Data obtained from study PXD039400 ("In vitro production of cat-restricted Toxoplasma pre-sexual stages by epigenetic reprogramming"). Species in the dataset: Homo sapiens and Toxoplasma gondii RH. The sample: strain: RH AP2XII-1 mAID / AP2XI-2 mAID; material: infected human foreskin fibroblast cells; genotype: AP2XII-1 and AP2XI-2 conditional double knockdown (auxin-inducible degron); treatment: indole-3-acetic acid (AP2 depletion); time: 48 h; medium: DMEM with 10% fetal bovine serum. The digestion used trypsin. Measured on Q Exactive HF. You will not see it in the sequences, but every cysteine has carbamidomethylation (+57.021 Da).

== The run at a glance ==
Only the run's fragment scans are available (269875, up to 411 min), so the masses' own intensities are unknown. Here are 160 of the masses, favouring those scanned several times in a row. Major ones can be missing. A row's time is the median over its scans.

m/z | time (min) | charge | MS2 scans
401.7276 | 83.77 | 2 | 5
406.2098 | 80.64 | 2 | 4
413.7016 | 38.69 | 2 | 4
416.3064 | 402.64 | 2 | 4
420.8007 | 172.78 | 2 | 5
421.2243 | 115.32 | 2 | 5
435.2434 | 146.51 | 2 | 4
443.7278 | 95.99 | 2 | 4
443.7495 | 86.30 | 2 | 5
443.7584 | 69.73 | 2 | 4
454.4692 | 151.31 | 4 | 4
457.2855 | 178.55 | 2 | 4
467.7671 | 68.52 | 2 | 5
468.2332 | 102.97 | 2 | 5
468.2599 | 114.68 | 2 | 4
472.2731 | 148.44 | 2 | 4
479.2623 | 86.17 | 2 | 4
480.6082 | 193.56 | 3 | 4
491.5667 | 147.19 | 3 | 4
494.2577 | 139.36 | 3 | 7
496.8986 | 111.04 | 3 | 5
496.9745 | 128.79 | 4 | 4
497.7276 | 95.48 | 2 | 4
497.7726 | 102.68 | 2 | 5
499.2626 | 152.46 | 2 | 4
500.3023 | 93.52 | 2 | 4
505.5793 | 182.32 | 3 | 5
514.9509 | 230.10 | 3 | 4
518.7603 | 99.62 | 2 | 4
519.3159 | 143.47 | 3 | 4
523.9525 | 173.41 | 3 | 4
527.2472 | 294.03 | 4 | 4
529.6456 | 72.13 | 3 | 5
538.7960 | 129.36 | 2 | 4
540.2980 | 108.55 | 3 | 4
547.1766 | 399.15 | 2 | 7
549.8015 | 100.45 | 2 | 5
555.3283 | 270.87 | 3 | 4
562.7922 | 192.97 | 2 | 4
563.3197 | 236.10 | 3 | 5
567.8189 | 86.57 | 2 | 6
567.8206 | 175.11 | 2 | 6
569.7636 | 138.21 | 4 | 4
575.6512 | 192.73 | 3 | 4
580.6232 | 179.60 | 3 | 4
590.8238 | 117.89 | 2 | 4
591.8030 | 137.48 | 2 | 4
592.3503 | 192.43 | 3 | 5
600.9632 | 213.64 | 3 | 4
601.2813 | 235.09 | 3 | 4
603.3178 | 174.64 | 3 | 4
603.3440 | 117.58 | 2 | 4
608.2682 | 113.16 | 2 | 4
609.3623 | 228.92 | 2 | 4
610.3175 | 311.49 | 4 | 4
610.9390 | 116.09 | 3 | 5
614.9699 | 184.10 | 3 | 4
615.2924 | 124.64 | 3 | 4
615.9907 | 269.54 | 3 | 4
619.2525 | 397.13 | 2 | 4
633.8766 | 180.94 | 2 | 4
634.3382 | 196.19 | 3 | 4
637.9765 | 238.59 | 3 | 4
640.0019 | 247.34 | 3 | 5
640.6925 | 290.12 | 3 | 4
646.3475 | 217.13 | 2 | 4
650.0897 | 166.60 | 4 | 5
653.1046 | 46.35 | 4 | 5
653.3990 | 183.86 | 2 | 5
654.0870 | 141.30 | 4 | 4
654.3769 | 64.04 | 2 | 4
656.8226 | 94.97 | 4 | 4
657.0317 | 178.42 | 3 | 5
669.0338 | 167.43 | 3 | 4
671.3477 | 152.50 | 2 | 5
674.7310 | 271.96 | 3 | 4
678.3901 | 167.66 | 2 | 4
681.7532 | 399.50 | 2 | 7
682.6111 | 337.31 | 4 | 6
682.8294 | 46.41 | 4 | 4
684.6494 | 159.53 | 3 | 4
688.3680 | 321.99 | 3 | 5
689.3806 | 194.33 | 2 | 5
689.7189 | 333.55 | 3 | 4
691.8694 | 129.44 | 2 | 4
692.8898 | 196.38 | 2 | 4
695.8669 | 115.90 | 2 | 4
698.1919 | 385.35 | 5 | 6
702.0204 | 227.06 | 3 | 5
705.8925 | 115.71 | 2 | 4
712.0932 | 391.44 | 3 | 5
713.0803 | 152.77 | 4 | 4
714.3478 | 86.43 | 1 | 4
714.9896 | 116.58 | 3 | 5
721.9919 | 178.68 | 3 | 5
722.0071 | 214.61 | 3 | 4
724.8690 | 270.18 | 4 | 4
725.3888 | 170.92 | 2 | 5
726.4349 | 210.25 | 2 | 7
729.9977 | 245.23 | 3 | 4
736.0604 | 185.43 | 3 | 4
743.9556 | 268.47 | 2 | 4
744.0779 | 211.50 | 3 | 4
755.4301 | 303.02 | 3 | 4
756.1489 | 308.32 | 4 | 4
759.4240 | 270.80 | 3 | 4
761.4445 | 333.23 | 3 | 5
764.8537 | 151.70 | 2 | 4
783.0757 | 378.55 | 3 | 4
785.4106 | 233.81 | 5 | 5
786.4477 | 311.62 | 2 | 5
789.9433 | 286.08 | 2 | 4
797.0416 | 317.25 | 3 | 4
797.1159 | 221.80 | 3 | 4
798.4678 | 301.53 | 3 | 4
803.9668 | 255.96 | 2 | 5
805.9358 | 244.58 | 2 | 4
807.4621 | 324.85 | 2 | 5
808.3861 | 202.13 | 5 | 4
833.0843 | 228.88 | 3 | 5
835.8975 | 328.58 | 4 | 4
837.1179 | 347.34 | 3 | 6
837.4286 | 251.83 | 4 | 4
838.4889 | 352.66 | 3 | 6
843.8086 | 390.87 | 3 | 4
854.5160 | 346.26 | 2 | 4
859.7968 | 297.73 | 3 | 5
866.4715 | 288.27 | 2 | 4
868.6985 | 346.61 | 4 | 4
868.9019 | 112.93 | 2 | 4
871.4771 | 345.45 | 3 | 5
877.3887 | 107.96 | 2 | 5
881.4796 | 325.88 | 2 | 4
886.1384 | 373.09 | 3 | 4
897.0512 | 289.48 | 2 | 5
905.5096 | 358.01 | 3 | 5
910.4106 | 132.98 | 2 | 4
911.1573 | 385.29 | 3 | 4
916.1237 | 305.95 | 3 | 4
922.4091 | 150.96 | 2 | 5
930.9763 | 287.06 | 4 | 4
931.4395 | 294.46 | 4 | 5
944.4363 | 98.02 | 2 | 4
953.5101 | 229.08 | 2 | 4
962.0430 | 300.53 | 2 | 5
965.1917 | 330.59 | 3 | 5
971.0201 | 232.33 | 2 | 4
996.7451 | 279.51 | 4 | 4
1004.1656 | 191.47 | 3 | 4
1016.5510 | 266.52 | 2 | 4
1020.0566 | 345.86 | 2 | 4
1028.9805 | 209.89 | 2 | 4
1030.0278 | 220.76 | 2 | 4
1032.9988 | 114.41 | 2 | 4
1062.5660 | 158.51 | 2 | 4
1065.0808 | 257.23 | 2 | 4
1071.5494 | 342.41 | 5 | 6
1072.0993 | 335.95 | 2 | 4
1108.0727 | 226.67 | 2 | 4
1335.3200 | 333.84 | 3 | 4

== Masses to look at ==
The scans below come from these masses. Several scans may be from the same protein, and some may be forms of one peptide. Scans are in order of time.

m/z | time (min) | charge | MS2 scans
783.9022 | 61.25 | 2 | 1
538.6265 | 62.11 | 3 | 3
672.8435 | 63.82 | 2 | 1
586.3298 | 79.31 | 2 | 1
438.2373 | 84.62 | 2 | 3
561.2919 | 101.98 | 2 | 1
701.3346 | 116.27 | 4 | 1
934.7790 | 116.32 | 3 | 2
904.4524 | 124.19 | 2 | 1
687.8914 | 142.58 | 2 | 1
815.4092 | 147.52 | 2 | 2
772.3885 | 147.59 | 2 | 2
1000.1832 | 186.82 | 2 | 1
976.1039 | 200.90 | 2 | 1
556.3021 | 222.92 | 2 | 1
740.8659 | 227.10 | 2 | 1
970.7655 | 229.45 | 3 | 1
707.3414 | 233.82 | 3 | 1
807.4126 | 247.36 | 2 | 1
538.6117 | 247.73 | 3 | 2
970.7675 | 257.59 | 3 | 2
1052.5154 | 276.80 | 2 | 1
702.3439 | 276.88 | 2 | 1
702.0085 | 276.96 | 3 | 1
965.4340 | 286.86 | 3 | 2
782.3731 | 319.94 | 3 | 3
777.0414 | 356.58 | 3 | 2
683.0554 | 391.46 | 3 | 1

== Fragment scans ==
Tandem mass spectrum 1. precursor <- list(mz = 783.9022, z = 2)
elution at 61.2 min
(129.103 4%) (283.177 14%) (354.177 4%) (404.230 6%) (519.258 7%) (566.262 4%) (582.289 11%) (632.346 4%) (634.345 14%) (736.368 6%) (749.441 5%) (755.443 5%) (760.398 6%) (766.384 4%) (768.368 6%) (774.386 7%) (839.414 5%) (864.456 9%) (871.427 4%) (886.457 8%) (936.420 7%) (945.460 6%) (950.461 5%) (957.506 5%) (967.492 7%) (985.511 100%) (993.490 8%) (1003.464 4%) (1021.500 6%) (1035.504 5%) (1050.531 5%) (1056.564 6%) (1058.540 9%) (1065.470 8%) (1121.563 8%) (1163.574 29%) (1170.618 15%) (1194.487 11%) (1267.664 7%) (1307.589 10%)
Ranking:
* [Gln->pyro-Glu]-QSTPGKPQQIDWAK [almost certain]
Assigned peaks:
| m/z | ion |
|---|---|
| 404.23 | y3 |
| 519.26 | y4 |
| 632.35 | y5 |
| 760.40 | y6 |
| 985.51 | y8 |
| 1170.62 | y10 |
| 634.35 | y11^2+ |
| 582.29 | b6 |
| 1163.57 | b11 |
| 129.10 | y1-18 |
| 871.43 | y7-17 |
| 967.49 | y8-18 |
| 283.18 | PGK internal |
| 354.18 | PQQ internal |
| 768.37 | PQQIDW internal |

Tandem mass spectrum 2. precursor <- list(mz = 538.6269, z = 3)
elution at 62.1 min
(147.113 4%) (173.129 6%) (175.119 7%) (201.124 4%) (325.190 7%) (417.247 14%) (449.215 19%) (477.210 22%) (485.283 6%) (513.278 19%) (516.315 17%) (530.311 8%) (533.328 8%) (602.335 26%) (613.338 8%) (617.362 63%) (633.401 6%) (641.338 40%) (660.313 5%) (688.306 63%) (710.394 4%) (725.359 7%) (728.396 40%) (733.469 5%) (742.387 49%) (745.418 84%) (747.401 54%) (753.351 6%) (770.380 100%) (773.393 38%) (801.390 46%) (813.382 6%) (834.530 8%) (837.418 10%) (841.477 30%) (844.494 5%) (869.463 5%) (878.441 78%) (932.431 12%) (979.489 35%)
Ranking:
* LRDGAQEVQTVIER [almost certain]
Assigned peaks:
| m/z | ion |
|---|---|
| 175.12 | y1 |
| 417.25 | y3 |
| 516.32 | y4 |
| 617.36 | y5 |
| 745.42 | y6 |
| 844.49 | y7 |
| 513.28 | b5 |
| 641.34 | b6 |
| 770.38 | b7 |
| 728.40 | y6-17 |
| 742.39 | y13-17^2+ |
| 753.35 | b7-17 |
| 979.49 | b9-18 |
| 485.28 | a5 |
| 613.34 | a6 |
| 173.13 | TV-28 internal |
| 201.12 | TV internal |

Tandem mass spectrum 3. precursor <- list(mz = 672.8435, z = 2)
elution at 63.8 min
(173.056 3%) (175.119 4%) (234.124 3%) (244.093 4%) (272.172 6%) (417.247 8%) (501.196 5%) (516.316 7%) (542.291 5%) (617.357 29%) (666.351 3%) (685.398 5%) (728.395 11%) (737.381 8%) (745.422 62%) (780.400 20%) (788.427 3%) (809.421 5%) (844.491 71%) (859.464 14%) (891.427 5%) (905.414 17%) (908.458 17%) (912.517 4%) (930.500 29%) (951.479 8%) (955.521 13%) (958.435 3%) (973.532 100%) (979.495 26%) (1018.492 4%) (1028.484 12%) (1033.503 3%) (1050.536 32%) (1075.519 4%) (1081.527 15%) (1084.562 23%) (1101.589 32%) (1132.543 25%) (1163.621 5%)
Compared with scan 2, this peptide measures about 269.19 Da lighter. The peaks in common include that scan's y1, y3, y4, y6 and y7. Moved by the same mass: scan 2's b5 to 244.09 (b3 here), b7 to 501.20 (b5 here).
Ranking:
* DGAQEVQTVIER [almost certain]
Assigned peaks:
| m/z | ion |
|---|---|
| 175.12 | y1 |
| 417.25 | y3 |
| 516.32 | y4 |
| 745.42 | y6 |
| 844.49 | y7 |
| 973.53 | y8 |
| 1101.59 | y9 |
| 173.06 | b2 |
| 244.09 | b3 |
| 501.20 | b5 |
| 728.40 | y6-17 |
| 955.52 | y8-18 |
| 1084.56 | y9-17 |
| 542.29 | y9-18^2+ |

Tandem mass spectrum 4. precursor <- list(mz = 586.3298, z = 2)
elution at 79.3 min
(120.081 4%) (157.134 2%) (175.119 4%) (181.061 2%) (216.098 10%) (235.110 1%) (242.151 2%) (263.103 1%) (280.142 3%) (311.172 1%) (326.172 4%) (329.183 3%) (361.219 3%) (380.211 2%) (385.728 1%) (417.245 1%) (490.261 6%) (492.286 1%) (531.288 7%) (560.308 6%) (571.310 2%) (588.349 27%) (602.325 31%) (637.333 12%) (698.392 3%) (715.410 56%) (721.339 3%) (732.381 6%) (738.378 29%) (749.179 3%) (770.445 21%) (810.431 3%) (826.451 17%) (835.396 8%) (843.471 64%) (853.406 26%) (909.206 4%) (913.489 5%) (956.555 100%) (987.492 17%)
Ranking:
* SQLQLANLER [almost certain]
Assigned peaks:
| m/z | ion |
|---|---|
| 175.12 | y1 |
| 417.25 | y3 |
| 531.29 | y4 |
| 602.33 | y5 |
| 715.41 | y6 |
| 843.47 | y7 |
| 956.56 | y8 |
| 216.10 | b2 |
| 329.18 | b3 |
| 826.45 | y7-17 |
| 311.17 | b3-18 |
| 738.38 | b7-17 |
| 242.15 | QL internal |

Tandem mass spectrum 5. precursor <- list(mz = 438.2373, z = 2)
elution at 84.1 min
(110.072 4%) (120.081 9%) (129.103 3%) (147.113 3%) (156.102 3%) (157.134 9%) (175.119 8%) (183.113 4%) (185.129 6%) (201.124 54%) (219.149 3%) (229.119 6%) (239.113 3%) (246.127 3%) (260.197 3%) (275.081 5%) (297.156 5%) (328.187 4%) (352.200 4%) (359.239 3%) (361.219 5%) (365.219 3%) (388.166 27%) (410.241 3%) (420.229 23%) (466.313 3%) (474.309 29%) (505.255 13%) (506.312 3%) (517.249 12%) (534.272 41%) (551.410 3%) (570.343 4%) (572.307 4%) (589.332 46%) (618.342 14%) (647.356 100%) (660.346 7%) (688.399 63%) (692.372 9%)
Ranking:
* DILNCLK [highly likely]
Assigned peaks:
| m/z | ion |
|---|---|
| 147.11 | y1 |
| 260.20 | y2 |
| 420.23 | y3 |
| 534.27 | y4 |
| 647.36 | y5 |
| 229.12 | b2 |
| 129.10 | y1-18 |
| 517.25 | y4-17 |
| 201.12 | a2 |
| 275.08 | NC internal |
| 388.17 | LNC internal |

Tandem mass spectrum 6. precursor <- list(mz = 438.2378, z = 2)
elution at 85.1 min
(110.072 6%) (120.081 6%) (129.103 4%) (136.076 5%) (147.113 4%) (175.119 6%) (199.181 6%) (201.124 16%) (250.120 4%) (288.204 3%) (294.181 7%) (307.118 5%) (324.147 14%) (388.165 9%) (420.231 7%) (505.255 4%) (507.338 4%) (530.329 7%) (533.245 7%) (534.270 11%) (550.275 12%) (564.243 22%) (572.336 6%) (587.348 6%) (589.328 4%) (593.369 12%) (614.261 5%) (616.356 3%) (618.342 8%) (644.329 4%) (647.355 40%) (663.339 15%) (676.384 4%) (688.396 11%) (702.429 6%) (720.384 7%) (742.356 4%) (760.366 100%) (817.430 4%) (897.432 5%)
Same precursor as scan 5. Shared peaks include scan 5's y1, y3, y4 and y5.
Ranking:
* DILNCLK [highly likely]
Assigned peaks:
| m/z | ion |
|---|---|
| 147.11 | y1 |
| 420.23 | y3 |
| 534.27 | y4 |
| 647.36 | y5 |
| 129.10 | y1-18 |
| 201.12 | a2 |

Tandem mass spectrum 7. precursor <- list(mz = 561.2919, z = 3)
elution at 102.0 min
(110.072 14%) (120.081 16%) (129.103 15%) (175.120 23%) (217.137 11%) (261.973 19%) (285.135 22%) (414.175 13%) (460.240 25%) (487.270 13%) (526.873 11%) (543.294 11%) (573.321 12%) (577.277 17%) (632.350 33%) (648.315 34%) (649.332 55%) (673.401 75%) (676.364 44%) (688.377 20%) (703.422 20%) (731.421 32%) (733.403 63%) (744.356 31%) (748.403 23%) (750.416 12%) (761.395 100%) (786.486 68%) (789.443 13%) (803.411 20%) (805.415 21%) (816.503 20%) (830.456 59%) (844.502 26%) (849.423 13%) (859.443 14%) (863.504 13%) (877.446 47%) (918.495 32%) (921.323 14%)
Ranking: no confident match

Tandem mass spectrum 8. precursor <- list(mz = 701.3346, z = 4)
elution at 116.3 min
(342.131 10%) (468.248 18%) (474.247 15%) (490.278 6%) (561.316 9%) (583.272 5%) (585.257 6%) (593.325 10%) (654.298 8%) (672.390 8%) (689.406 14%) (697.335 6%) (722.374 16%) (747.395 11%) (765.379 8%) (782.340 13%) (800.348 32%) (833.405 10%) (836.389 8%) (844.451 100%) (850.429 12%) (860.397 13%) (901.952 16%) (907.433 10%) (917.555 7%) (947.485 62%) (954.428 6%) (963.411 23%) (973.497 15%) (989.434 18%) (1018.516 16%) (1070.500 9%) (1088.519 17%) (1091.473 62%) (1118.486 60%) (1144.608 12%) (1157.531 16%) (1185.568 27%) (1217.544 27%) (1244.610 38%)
Ranking:
* HHFYSQYQPGVVDPEAPQEVEAFK [highly likely]
Assigned peaks:
| m/z | ion |
|---|---|
| 593.33 | y5 |
| 722.37 | y6 |
| 850.43 | y7 |
| 947.49 | y8 |
| 474.25 | y8^2+ |
| 1018.52 | y9 |
| 1244.61 | y11 |
| 585.26 | b4 |
| 800.35 | b6 |
| 963.41 | b7 |
| 1091.47 | b8 |
| 833.41 | y7-17 |
| 782.34 | b6-18 |
| 342.13 | DPE internal |
| 468.25 | PGVVD internal |
| 583.27 | PQEVE internal |
Further peaks fit a co-eluting peptide: DTPDEPWAFPAR/2 at m/z 701.33, with y4 490.28, y5 561.32, y6 747.40, y7 844.45, y9 1088.52, y10 1185.57

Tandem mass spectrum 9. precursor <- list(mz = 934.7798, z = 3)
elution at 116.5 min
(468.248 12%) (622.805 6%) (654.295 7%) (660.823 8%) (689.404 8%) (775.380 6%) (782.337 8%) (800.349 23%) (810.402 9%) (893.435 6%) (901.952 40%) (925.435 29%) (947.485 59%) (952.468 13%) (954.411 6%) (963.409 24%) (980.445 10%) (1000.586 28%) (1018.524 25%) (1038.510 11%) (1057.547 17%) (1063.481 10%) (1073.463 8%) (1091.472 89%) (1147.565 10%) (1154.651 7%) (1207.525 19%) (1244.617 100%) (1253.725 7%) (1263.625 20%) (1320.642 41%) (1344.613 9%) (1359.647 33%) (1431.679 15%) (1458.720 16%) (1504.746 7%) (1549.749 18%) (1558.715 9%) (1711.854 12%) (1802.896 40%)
The same neutral mass as scan 8, in a different charge state and at about the same time. The peaks in common include scan 8's b6, b7, b8, y8, y9 and y11.
Ranking:
* HHFYSQYQPGVVDPEAPQEVEAFK [highly likely]
Assigned peaks:
| m/z | ion |
|---|---|
| 947.49 | y8 |
| 1018.52 | y9 |
| 1147.57 | y10 |
| 1244.62 | y11 |
| 1359.65 | y12 |
| 1458.72 | y13 |
| 1711.85 | y16 |
| 800.35 | b6 |
| 963.41 | b7 |
| 1091.47 | b8 |
| 1344.61 | b11 |
| 1558.72 | b13 |
| 782.34 | b6-18 |
| 1073.46 | b8-18 |
| 1063.48 | a8 |
| 468.25 | PGVVD internal |

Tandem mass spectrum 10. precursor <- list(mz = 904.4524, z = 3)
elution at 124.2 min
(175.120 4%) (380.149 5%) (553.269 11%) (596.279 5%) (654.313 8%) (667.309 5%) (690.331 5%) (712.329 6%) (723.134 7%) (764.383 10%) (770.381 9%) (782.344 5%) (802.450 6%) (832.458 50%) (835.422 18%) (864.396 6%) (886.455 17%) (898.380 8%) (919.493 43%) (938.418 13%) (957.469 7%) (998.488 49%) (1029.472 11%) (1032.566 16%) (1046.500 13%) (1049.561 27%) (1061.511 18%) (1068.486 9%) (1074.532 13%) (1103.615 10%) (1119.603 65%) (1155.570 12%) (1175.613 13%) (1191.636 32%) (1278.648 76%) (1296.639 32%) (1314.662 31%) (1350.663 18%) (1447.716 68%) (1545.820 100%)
Ranking:
* DFTEKGSRNMPGLSAATLASLGGTSSR [highly likely]
Assigned peaks:
| m/z | ion |
|---|---|
| 175.12 | y1 |
| 764.38 | y8 |
| 835.42 | y9 |
| 1049.56 | y11 |
| 1191.64 | y13 |
| 1278.65 | y14 |
| 1545.82 | y17 |
| 1074.53 | b21^2+ |

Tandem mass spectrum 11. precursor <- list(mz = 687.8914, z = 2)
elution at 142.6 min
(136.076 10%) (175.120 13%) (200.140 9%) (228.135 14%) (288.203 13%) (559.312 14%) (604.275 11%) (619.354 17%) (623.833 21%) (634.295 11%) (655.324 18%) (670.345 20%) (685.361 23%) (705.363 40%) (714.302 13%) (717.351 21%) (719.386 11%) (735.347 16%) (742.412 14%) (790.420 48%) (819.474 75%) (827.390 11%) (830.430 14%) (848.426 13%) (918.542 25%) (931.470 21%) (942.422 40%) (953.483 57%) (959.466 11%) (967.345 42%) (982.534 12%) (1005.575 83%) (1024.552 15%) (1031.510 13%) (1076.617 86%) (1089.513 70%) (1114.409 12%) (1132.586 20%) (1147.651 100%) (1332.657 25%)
Ranking:
* NLAASVSLYPAIR [almost certain]
Assigned peaks:
| m/z | ion |
|---|---|
| 175.12 | y1 |
| 288.20 | y2 |
| 619.35 | y5 |
| 819.47 | y7 |
| 918.54 | y8 |
| 1005.58 | y9 |
| 1076.62 | y10 |
| 1147.65 | y11 |
| 228.14 | b2 |
| 200.14 | a2 |
| 136.08 | Imm-Y |

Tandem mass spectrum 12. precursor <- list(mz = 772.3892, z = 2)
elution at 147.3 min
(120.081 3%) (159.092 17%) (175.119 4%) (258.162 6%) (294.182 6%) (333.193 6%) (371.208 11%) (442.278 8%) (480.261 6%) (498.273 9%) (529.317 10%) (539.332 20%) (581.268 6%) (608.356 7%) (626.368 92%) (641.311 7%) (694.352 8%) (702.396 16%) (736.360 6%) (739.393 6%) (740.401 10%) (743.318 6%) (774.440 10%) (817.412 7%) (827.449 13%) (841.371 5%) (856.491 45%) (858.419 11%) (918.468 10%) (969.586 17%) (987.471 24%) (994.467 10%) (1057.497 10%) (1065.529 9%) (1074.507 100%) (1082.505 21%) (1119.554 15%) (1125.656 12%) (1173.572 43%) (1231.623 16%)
Ranking:
* ALWVSCSNPPVWK [almost certain]
Assigned peaks:
| m/z | ion |
|---|---|
| 333.19 | y2 |
| 529.32 | y4 |
| 626.37 | y5 |
| 740.40 | y6 |
| 827.45 | y7 |
| 987.47 | y8 |
| 1074.51 | y9 |
| 1173.57 | y10 |
| 371.21 | b3 |
| 1057.50 | y9-17 |
| 294.18 | PPV internal |
| 480.26 | PPVW internal |
| 159.09 | Imm-W |

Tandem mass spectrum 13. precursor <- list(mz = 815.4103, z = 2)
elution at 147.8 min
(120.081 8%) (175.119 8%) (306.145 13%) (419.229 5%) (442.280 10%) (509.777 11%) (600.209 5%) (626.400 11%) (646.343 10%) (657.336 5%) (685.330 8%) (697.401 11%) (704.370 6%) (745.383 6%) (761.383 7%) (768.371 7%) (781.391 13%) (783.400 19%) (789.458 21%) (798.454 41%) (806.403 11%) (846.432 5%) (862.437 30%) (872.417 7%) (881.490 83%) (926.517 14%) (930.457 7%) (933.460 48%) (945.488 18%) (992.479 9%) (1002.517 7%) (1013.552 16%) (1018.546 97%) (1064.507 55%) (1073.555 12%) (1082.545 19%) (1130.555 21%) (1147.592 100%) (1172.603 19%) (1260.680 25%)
Ranking:
* SAFLEHM[Oxidation]TYFLVR [almost certain]
Assigned peaks:
| m/z | ion |
|---|---|
| 175.12 | y1 |
| 697.40 | y5 |
| 798.45 | y6 |
| 945.49 | y7 |
| 1082.55 | y8 |
| 306.15 | b3 |
| 419.23 | b4 |
| 685.33 | b6 |
| 881.49 | y7-64 |
| 1018.55 | y8-64 |
| 1147.59 | y9-64 |
| 1260.68 | y10-64 |
| 768.37 | b7-64 |
| 657.34 | a6 |
| 806.40 | precursor-18^2+ |
| 120.08 | Imm-F |

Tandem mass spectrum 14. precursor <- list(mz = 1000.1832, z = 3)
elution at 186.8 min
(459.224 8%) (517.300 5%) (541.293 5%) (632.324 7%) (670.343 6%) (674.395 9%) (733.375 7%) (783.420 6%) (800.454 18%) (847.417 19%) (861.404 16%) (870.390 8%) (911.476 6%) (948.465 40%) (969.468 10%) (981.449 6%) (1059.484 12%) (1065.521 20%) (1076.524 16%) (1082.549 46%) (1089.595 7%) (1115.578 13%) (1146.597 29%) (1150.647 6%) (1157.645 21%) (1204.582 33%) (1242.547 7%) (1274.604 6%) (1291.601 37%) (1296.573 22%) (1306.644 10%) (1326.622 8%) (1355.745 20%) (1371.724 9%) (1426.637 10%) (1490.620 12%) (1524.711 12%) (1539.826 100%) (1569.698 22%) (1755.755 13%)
Ranking:
* QEPSQETQTSTLKPSPTPLFPCVIVGR as its M+1 isotope [about even]
Assigned peaks:
| m/z | ion |
|---|---|
| 1157.65 | y10 |
| 1355.75 | y12 |
| 1539.83 | y14 |
| 969.47 | b18^2+ |
| 783.42 | y7-17 |

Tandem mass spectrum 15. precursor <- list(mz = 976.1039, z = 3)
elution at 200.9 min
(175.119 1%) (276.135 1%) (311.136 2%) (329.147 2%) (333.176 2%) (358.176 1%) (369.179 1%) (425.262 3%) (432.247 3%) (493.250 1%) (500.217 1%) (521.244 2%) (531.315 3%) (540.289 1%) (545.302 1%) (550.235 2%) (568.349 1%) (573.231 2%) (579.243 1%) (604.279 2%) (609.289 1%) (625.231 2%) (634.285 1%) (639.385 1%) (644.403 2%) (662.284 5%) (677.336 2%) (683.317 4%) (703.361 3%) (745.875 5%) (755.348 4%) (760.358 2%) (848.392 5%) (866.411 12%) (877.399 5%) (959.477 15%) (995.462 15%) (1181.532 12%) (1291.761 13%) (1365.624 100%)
Ranking:
* SDTPM[Oxidation]LYAYM[Oxidation]NELPSWEYYDLHR [highly likely]
Assigned peaks:
| m/z | ion |
|---|---|
| 175.12 | y1 |
| 425.26 | y3 |
| 540.29 | y4 |
| 703.36 | y5 |
| 866.41 | y6 |
| 995.46 | y7 |
| 1181.53 | y8 |
| 1365.62 | y10 |
| 683.32 | y10^2+ |
| 848.39 | y6-18 |
| 500.22 | PSWE internal |
| 521.24 | PM[Oxidation]LY internal |
| 755.35 | PM[Oxidation]LYAY internal |

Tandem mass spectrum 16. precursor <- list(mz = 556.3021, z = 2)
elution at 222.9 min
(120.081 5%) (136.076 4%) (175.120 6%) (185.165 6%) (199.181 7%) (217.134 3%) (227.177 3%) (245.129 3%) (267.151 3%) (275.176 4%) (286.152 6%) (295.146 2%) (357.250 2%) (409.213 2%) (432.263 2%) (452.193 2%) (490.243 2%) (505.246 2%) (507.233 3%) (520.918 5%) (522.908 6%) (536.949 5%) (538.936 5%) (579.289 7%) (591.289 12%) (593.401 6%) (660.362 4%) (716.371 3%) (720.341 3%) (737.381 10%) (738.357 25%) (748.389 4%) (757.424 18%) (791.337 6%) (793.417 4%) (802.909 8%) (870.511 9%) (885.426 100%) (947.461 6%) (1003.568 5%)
Ranking:
* LIFFTWER [almost certain]
Assigned peaks:
| m/z | ion |
|---|---|
| 175.12 | y1 |
| 490.24 | y3 |
| 591.29 | y4 |
| 738.36 | y5 |
| 885.43 | y6 |
| 227.18 | b2 |
| 286.15 | y2-18 |
| 720.34 | y5-18 |
| 199.18 | a2 |
| 267.15 | FF-28 internal |
| 295.15 | FF internal |
| 120.08 | Imm-F |

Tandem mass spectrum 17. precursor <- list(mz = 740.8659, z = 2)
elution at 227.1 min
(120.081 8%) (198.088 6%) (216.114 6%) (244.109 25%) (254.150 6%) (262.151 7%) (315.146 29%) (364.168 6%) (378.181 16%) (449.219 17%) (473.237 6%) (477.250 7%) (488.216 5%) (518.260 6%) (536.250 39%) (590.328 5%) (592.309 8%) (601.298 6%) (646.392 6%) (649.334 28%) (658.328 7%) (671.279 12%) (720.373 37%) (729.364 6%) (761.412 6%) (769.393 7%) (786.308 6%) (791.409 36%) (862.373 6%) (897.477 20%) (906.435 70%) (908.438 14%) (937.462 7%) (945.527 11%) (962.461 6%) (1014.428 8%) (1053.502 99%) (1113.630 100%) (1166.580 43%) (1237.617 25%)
Ranking:
* GWALFDAALSACAK [almost certain]
Assigned peaks:
| m/z | ion |
|---|---|
| 378.18 | y3 |
| 449.22 | y4 |
| 536.25 | y5 |
| 649.33 | y6 |
| 720.37 | y7 |
| 791.41 | y8 |
| 906.44 | y9 |
| 1053.50 | y10 |
| 1166.58 | y11 |
| 1237.62 | y12 |
| 244.11 | b2 |
| 315.15 | b3 |
| 216.11 | a2 |
| 120.08 | Imm-F |

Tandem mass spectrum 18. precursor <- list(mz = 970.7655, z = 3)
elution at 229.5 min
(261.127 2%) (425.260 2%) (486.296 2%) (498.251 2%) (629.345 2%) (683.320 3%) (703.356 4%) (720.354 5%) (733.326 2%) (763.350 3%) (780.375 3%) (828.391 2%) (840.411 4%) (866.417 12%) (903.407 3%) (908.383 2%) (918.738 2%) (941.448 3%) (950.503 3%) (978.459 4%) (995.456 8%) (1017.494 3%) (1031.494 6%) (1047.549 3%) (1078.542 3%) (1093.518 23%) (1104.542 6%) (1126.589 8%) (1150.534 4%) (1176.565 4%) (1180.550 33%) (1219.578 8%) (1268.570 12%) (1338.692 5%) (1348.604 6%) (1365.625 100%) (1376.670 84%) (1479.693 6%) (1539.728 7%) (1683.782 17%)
Compared with scan 15, this peptide measures about 16.02 Da lighter. Shared peaks include that scan's y3, y5, y6, y7, y10 and y10^2+.
Ranking:
* SDTPM[Oxidation]LYAYMNELPSWEYYDLHR [about even]
* SDTPMLYAYM[Oxidation]NELPSWEYYDLHR [less likely]
Assigned peaks (first sequence):
| m/z | ion |
|---|---|
| 425.26 | y3 |
| 703.36 | y5 |
| 866.42 | y6 |
| 995.46 | y7 |
| 1268.57 | y9 |
| 1365.63 | y10 |
| 683.32 | y10^2+ |
| 903.41 | y21^3+ |
| 1348.60 | y10-17 |

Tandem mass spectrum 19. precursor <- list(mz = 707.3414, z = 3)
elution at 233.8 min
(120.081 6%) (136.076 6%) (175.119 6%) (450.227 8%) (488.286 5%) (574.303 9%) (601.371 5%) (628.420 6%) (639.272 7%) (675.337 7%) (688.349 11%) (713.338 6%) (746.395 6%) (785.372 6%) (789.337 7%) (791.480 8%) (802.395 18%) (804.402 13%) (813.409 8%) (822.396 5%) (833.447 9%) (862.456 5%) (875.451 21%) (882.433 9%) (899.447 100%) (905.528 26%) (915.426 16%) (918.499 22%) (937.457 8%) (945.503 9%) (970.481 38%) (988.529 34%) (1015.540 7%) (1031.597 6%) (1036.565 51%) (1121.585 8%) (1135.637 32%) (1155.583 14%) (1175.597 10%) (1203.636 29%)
Ranking:
* DSWM[Oxidation]SLAPFVAPNNAAAWR [highly likely]
Assigned peaks:
| m/z | ion |
|---|---|
| 175.12 | y1 |
| 574.30 | y5 |
| 688.35 | y6 |
| 802.40 | y7 |
| 899.45 | y8 |
| 450.23 | y8^2+ |
| 970.48 | y9 |
| 785.37 | y7-17 |
| 882.43 | y8-17 |
| 789.34 | b7-18 |
| 120.08 | Imm-F |

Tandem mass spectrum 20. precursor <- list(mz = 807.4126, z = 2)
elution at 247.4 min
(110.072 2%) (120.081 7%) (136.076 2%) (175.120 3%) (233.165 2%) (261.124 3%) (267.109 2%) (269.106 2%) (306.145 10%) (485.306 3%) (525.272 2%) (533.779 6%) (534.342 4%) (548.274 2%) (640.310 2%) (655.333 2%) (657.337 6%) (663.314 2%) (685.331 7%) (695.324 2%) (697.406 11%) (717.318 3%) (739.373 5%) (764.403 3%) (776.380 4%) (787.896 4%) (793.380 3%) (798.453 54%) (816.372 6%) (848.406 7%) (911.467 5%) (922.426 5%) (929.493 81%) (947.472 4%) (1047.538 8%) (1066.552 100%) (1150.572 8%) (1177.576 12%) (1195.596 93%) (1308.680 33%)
Against scan 13, the neutral mass is about 16.00 Da lighter. The peaks in common include scan 13's b3, b6, y1, y5 and y6. Moved by the same mass: that scan's y7 to 929.49, y8 to 1066.55.
Ranking:
* SAFLEHMTYFLVR [almost certain]
Assigned peaks:
| m/z | ion |
|---|---|
| 175.12 | y1 |
| 534.34 | y4 |
| 697.41 | y5 |
| 798.45 | y6 |
| 929.49 | y7 |
| 1066.55 | y8 |
| 533.78 | y8^2+ |
| 1195.60 | y9 |
| 1308.68 | y10 |
| 306.15 | b3 |
| 548.27 | b5 |
| 685.33 | b6 |
| 816.37 | b7 |
| 525.27 | y8-17^2+ |
| 1177.58 | y9-18 |
| 657.34 | a6 |
| 267.11 | EH internal |
| 269.11 | HM internal |
| 110.07 | Imm-H |
| 120.08 | Imm-F |
| 136.08 | Imm-Y |

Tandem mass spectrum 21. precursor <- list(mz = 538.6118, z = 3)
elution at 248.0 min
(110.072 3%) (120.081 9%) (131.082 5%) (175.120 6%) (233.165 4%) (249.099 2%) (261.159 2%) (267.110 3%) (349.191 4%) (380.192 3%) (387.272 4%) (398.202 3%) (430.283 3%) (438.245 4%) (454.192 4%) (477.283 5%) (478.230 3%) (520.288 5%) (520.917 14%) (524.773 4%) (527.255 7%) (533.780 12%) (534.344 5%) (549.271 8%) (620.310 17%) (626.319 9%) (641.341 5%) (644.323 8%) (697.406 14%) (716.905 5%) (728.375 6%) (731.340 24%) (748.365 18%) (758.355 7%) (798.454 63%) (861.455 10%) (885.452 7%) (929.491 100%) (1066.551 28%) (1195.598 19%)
Same neutral mass as scan 20, at another charge. The peaks in common include scan 20's y1, y4, y5, y6, y7, y8, y8^2+ and y9.
Ranking:
* SAFLEHMTYFLVR [almost certain]
Assigned peaks:
| m/z | ion |
|---|---|
| 175.12 | y1 |
| 387.27 | y3 |
| 534.34 | y4 |
| 697.41 | y5 |
| 798.45 | y6 |
| 929.49 | y7 |
| 1066.55 | y8 |
| 533.78 | y8^2+ |
| 1195.60 | y9 |
| 728.38 | y11^2+ |
| 524.77 | y8-18^2+ |
| 131.08 | a2 |
| 233.17 | FL-28 internal |
| 249.10 | EH-18 internal |
| 261.16 | FL internal |
| 267.11 | EH internal |
| 380.19 | LEH internal |
| 110.07 | Imm-H |
| 120.08 | Imm-F |

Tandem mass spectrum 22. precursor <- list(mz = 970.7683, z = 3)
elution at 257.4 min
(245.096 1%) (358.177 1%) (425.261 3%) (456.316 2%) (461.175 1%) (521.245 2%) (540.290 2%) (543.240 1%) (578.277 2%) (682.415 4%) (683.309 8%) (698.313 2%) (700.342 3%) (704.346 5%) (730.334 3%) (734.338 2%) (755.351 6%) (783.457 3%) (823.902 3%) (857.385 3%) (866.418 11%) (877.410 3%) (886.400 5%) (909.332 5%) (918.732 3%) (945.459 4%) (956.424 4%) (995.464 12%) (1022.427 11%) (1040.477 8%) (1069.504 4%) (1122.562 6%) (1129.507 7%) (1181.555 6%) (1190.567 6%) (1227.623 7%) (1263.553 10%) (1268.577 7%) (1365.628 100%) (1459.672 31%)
Against scan 15, this peptide measures about 16.01 Da lighter. Shared peaks include scan 15's y3, y4, y6, y7, y8, y10 and y10^2+.
Ranking:
* SDTPM[Oxidation]LYAYMNELPSWEYYDLHR [about even]
* SDTPMLYAYM[Oxidation]NELPSWEYYDLHR [less likely]
Assigned peaks (first sequence):
| m/z | ion |
|---|---|
| 425.26 | y3 |
| 540.29 | y4 |
| 866.42 | y6 |
| 995.46 | y7 |
| 1181.56 | y8 |
| 1268.58 | y9 |
| 1365.63 | y10 |
| 683.31 | y10^2+ |
| 245.10 | PM[Oxidation] internal |
| 461.18 | DTPM[Oxidation] internal |
| 521.25 | PM[Oxidation]LY internal |
| 755.35 | PM[Oxidation]LYAY internal |

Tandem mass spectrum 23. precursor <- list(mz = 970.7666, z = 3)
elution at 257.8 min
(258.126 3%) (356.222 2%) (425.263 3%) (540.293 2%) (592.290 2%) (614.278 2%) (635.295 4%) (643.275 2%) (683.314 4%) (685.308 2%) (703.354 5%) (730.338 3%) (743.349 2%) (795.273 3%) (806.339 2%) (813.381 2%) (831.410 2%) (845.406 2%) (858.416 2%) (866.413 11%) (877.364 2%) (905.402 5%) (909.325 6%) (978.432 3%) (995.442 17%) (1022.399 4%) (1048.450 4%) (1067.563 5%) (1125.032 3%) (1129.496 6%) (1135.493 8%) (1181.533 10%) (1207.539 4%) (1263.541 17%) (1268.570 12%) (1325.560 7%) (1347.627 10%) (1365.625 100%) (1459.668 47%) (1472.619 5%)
Compared with scan 15, the neutral mass is about 16.01 Da lighter. The peaks in common include that scan's y3, y4, y5, y6, y7, y8, y10 and y10^2+.
Ranking:
* SDTPM[Oxidation]LYAYMNELPSWEYYDLHR [highly likely]
Assigned peaks:
| m/z | ion |
|---|---|
| 425.26 | y3 |
| 540.29 | y4 |
| 703.35 | y5 |
| 866.41 | y6 |
| 995.44 | y7 |
| 1181.53 | y8 |
| 1268.57 | y9 |
| 1365.63 | y10 |
| 683.31 | y10^2+ |
| 978.43 | y7-17 |
| 1347.63 | y10-18 |
| 643.28 | b6-18 |
| 806.34 | b7-18 |
| 877.36 | b8-18 |

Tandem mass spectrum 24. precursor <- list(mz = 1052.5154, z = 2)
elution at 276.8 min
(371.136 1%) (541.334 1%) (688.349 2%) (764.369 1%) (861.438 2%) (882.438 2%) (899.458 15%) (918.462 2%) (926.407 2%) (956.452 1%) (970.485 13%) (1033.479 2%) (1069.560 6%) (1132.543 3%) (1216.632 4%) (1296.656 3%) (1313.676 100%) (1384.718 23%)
Relative to scan 19, this peptide measures about 15.99 Da lighter. Recurring here: scan 19's y6, y8 and y9.
Ranking:
* DSWMSLAPFVAPNNAAAWR [highly likely]
Assigned peaks:
| m/z | ion |
|---|---|
| 688.35 | y6 |
| 899.46 | y8 |
| 970.49 | y9 |
| 1069.56 | y10 |
| 1216.63 | y11 |
| 1313.68 | y12 |
| 1384.72 | y13 |
| 882.44 | y8-17 |
| 1296.66 | y12-17 |
| 371.14 | b3-18 |

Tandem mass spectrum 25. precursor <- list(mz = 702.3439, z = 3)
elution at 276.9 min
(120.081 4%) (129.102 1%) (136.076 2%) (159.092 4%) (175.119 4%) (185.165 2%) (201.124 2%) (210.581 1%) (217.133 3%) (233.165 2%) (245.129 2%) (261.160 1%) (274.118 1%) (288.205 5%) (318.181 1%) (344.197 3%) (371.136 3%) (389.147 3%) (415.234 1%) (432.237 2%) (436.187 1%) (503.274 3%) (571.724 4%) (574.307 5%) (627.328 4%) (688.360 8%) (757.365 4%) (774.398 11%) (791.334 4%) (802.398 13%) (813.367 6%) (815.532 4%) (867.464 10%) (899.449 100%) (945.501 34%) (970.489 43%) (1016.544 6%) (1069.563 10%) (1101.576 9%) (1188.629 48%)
Ranking:
* DSWMSLAPFVAPNNAAAWR as its M+1 isotope [almost certain]
Assigned peaks:
| m/z | ion |
|---|---|
| 175.12 | y1 |
| 432.24 | y3 |
| 503.27 | y4 |
| 574.31 | y5 |
| 688.36 | y6 |
| 802.40 | y7 |
| 899.45 | y8 |
| 970.49 | y9 |
| 1069.56 | y10 |
| 389.15 | b3 |
| 791.33 | b7 |
| 371.14 | b3-18 |
| 201.12 | SL internal |
| 217.13 | PF-28 internal |
| 245.13 | PF internal |
| 274.12 | SW internal |
| 318.18 | FVA internal |
| 344.20 | PFV internal |
| 415.23 | APFV internal |
| 120.08 | Imm-F |
| 159.09 | Imm-W |

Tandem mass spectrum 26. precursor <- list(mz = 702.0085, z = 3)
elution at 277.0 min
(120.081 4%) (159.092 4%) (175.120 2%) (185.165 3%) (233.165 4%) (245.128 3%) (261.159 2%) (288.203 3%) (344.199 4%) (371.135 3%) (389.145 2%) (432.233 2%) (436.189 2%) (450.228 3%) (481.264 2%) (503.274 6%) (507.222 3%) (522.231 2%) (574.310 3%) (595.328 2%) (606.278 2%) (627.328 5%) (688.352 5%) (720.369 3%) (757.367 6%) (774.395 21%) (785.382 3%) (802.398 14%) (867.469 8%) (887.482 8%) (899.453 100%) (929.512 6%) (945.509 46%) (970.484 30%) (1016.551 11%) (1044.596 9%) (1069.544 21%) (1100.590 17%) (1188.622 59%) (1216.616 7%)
Same neutral mass as scan 24, in a different charge state and at about the same time. Shared peaks include that scan's y6, y8, y9, y10 and y11.
Ranking:
* DSWMSLAPFVAPNNAAAWR [almost certain]
Assigned peaks:
| m/z | ion |
|---|---|
| 175.12 | y1 |
| 432.23 | y3 |
| 503.27 | y4 |
| 574.31 | y5 |
| 688.35 | y6 |
| 802.40 | y7 |
| 899.45 | y8 |
| 450.23 | y8^2+ |
| 970.48 | y9 |
| 1069.54 | y10 |
| 1216.62 | y11 |
| 389.15 | b3 |
| 785.38 | y7-17 |
| 371.14 | b3-18 |
| 245.13 | PF internal |
| 344.20 | PFV internal |
| 120.08 | Imm-F |
| 159.09 | Imm-W |
Further peaks fit a co-eluting peptide: FIFTLVGGHISPLLVACEK/3 at m/z 701.06, with b2 261.16, y3 436.19, y4 507.22, y8 929.51, y9 1016.55

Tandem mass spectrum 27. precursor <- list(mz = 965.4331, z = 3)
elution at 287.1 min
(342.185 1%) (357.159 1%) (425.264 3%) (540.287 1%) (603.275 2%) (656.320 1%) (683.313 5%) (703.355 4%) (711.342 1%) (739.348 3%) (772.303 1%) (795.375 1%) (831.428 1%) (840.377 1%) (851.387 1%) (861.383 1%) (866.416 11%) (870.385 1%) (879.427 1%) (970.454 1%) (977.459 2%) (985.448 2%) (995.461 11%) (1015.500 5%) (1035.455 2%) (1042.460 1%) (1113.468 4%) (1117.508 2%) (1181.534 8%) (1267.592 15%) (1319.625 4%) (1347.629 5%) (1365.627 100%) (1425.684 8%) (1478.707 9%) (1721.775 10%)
Against scan 23, the neutral mass is about 16.00 Da lighter. The peaks in common include that scan's y3, y4, y5, y6, y7, y8, y10 and y10^2+.
Ranking:
* SDTPMLYAYMNELPSWEYYDLHR [highly likely]
Assigned peaks:
| m/z | ion |
|---|---|
| 425.26 | y3 |
| 540.29 | y4 |
| 703.36 | y5 |
| 866.42 | y6 |
| 995.46 | y7 |
| 1181.53 | y8 |
| 1365.63 | y10 |
| 683.31 | y10^2+ |
| 1478.71 | y11 |
| 1721.78 | y13 |
| 861.38 | y13^2+ |
| 1042.46 | b9 |
| 977.46 | y7-18 |
| 1347.63 | y10-18 |
| 795.38 | y12-18^2+ |
| 1035.46 | y16-17^2+ |
| 342.19 | PML internal |
| 739.35 | PMLYAY internal |

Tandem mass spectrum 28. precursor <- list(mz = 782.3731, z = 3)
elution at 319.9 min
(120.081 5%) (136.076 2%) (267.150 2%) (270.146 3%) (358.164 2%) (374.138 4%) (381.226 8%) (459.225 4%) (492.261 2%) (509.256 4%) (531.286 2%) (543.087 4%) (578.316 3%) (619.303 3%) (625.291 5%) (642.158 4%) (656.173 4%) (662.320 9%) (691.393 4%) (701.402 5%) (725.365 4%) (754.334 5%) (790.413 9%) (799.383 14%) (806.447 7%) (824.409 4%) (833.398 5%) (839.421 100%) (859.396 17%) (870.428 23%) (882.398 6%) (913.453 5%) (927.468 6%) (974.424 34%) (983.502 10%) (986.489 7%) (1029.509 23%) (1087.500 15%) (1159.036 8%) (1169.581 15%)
Ranking:
* FFPEM[Oxidation]PPWQWLAHMENLR [highly likely]
Assigned peaks:
| m/z | ion |
|---|---|
| 531.29 | y4 |
| 662.32 | y5 |
| 799.38 | y6 |
| 870.43 | y7 |
| 983.50 | y8 |
| 492.26 | y8^2+ |
| 1169.58 | y9 |
| 839.42 | y13^2+ |
| 833.40 | b13-18^2+ |
| 267.15 | a2 |
| 374.14 | PEM[Oxidation] internal |
| 120.08 | Imm-F |

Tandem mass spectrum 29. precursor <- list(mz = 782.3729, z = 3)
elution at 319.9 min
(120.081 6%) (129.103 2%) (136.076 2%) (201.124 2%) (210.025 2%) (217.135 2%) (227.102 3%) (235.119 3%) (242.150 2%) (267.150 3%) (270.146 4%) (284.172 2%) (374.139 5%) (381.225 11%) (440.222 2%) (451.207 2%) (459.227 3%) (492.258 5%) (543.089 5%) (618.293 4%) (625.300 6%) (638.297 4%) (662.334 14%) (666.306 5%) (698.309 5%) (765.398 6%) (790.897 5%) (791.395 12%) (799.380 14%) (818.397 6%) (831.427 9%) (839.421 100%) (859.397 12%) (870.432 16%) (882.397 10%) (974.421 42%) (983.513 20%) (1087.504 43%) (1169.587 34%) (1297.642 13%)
The same precursor as scan 28 and at about the same time. The peaks in common include scan 28's y5, y6, y7, y8, y8^2+, y9 and y13^2+.
Ranking:
* FFPEM[Oxidation]PPWQWLAHMENLR [highly likely]
Assigned peaks:
| m/z | ion |
|---|---|
| 662.33 | y5 |
| 799.38 | y6 |
| 870.43 | y7 |
| 983.51 | y8 |
| 492.26 | y8^2+ |
| 1169.59 | y9 |
| 1297.64 | y10 |
| 790.90 | y12^2+ |
| 839.42 | y13^2+ |
| 267.15 | a2 |
| 227.10 | PE internal |
| 374.14 | PEM[Oxidation] internal |
| 120.08 | Imm-F |

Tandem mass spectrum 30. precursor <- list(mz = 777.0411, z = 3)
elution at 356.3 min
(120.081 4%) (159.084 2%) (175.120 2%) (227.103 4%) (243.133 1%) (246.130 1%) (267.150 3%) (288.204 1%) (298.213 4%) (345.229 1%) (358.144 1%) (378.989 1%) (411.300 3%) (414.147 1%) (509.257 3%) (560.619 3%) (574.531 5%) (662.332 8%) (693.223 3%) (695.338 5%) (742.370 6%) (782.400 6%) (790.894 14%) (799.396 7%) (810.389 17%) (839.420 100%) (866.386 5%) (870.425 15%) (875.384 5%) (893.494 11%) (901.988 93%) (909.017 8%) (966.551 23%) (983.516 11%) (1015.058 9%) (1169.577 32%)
Compared with scan 29, the neutral mass is about 16.00 Da lighter. Shared peaks include scan 29's y5, y6, y7, y8, y12^2+ and y13^2+.
Ranking:
* FFPEMPPWQWLAHMENLR [almost certain]
Assigned peaks:
| m/z | ion |
|---|---|
| 175.12 | y1 |
| 288.20 | y2 |
| 662.33 | y5 |
| 799.40 | y6 |
| 870.43 | y7 |
| 983.52 | y8 |
| 742.37 | y11^2+ |
| 790.89 | y12^2+ |
| 839.42 | y13^2+ |
| 267.15 | a2 |
| 227.10 | PE internal |
| 358.14 | PEM internal |
| 782.40 | PWQWLA internal |
| 120.08 | Imm-F |

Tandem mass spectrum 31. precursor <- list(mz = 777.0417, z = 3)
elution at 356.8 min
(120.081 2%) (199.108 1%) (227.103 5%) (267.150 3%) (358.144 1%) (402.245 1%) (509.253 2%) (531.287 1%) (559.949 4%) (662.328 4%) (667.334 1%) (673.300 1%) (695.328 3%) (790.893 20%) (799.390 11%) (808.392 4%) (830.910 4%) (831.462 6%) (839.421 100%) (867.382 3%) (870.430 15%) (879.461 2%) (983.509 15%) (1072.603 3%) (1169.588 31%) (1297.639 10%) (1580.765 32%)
The same precursor as scan 30. Recurring here: scan 30's y5, y6, y7, y8, y12^2+ and y13^2+.
Ranking:
* FFPEMPPWQWLAHMENLR [almost certain]
Assigned peaks:
| m/z | ion |
|---|---|
| 402.25 | y3 |
| 531.29 | y4 |
| 662.33 | y5 |
| 799.39 | y6 |
| 870.43 | y7 |
| 983.51 | y8 |
| 1169.59 | y9 |
| 1297.64 | y10 |
| 1580.77 | y12 |
| 790.89 | y12^2+ |
| 839.42 | y13^2+ |
| 830.91 | y13-17^2+ |
| 267.15 | a2 |
| 199.11 | PE-28 internal |
| 227.10 | PE internal |
| 358.14 | PEM internal |
| 509.25 | PPWQ internal |
| 695.33 | PPWQW internal |
| 120.08 | Imm-F |

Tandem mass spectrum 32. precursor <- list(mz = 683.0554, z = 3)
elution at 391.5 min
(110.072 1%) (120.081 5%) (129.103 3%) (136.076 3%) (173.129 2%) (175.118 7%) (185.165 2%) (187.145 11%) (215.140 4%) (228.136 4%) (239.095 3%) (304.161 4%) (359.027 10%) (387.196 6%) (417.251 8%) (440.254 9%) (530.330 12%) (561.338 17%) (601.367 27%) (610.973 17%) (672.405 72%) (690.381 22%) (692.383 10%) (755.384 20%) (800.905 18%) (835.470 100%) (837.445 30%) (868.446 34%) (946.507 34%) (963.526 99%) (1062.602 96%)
Ranking:
* TLGSVVSELVVQYAALLER [almost certain]
Assigned peaks:
| m/z | ion |
|---|---|
| 175.12 | y1 |
| 304.16 | y2 |
| 417.25 | y3 |
| 530.33 | y4 |
| 601.37 | y5 |
| 672.41 | y6 |
| 835.47 | y7 |
| 963.53 | y8 |
| 1062.60 | y9 |
| 215.14 | b2 |
| 946.51 | y8-17 |
| 440.25 | b5-18 |
| 755.38 | b8-18 |
| 187.15 | a2 |
| 228.14 | VQ internal |
| 136.08 | Imm-Y |

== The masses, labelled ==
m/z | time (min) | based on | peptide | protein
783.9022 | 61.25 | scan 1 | [Gln->pyro-Glu]-QSTPGKPQQIDWAK | Uncharacterized protein (V4ZS66)
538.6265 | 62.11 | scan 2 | LRDGAQEVQTVIER | Uncharacterized protein (V4ZS66)
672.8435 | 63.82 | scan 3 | DGAQEVQTVIER | Uncharacterized protein (V4ZS66)
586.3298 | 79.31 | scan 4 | SQLQLANLER | Uncharacterized protein (V4ZS66)
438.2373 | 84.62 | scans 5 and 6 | DILNCLK | Uncharacterized protein (V4ZS66)
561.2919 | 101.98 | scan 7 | unlabelled | -
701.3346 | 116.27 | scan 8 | HHFYSQYQPGVVDPEAPQEVEAFK | Uncharacterized protein (V4ZS66)
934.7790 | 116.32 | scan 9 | HHFYSQYQPGVVDPEAPQEVEAFK | Uncharacterized protein (V4ZS66)
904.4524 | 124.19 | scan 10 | DFTEKGSRNMPGLSAATLASLGGTSSR | LRRFIP1
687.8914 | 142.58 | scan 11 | NLAASVSLYPAIR | Phosphoacetylglucosamine mutase (B9QEX2)
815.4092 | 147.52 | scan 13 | SAFLEHM[Oxidation]TYFLVR | Uncharacterized protein (V4ZS66)
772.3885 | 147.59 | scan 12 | ALWVSCSNPPVWK | Uncharacterized protein (V4ZS66)
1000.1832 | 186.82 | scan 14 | QEPSQETQTSTLKPSPTPLFPCVIVGR as its M+1 isotope (only a guess) | Phosphoacetylglucosamine mutase (B9QEX2), if the peptide is right
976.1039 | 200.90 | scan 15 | SDTPM[Oxidation]LYAYM[Oxidation]NELPSWEYYDLHR | Uncharacterized protein (V4ZS66)
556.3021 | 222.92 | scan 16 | LIFFTWER | Phosphoacetylglucosamine mutase (B9QEX2)
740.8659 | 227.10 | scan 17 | GWALFDAALSACAK | Uncharacterized protein (V4ZS66)
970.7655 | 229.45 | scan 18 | SDTPM[Oxidation]LYAYMNELPSWEYYDLHR (site uncertain) | Uncharacterized protein (V4ZS66)
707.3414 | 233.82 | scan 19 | DSWM[Oxidation]SLAPFVAPNNAAAWR | Uncharacterized protein (V4ZS66)
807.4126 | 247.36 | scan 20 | SAFLEHMTYFLVR | Uncharacterized protein (V4ZS66)
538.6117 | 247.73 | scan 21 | SAFLEHMTYFLVR | Uncharacterized protein (V4ZS66)
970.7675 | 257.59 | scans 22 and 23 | SDTPM[Oxidation]LYAYMNELPSWEYYDLHR | Uncharacterized protein (V4ZS66)
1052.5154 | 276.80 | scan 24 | DSWMSLAPFVAPNNAAAWR | Uncharacterized protein (V4ZS66)
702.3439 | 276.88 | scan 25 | DSWMSLAPFVAPNNAAAWR as its M+1 isotope | Uncharacterized protein (V4ZS66)
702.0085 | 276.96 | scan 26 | DSWMSLAPFVAPNNAAAWR | Uncharacterized protein (V4ZS66)
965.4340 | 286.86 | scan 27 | SDTPMLYAYMNELPSWEYYDLHR | Uncharacterized protein (V4ZS66)
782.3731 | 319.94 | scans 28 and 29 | FFPEM[Oxidation]PPWQWLAHMENLR | Uncharacterized protein (V4ZS66)
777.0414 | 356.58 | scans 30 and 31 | FFPEMPPWQWLAHMENLR | Uncharacterized protein (V4ZS66)
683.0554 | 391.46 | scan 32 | TLGSVVSELVVQYAALLER | Phosphoacetylglucosamine mutase (B9QEX2)

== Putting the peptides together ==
- Scans 1, 2, 3, 4, 5, 6, 8, 9, 12, 13, 15, 17, 18, 19, 20, 21, 22, 23, 24, 25, 26, 27, 28, 29, 30 and 31: 12 peptides of Uncharacterized protein (TGVEG_268835, V4ZS66, Toxoplasma gondii). These scans cover residues 250-268, 270-297, 306-312, 344-357, 372-384, 404-427, 441-476, 483-500 and 512-521 of its 767 residues.
- Scans 11, 16 and 32: 3 peptides of Phosphoacetylglucosamine mutase (BN1205_081620, B9QEX2, Toxoplasma gondii). These scans cover residues 35-47, 524-531 and 952-970 of its 985 residues. Scan 14 may belong here too.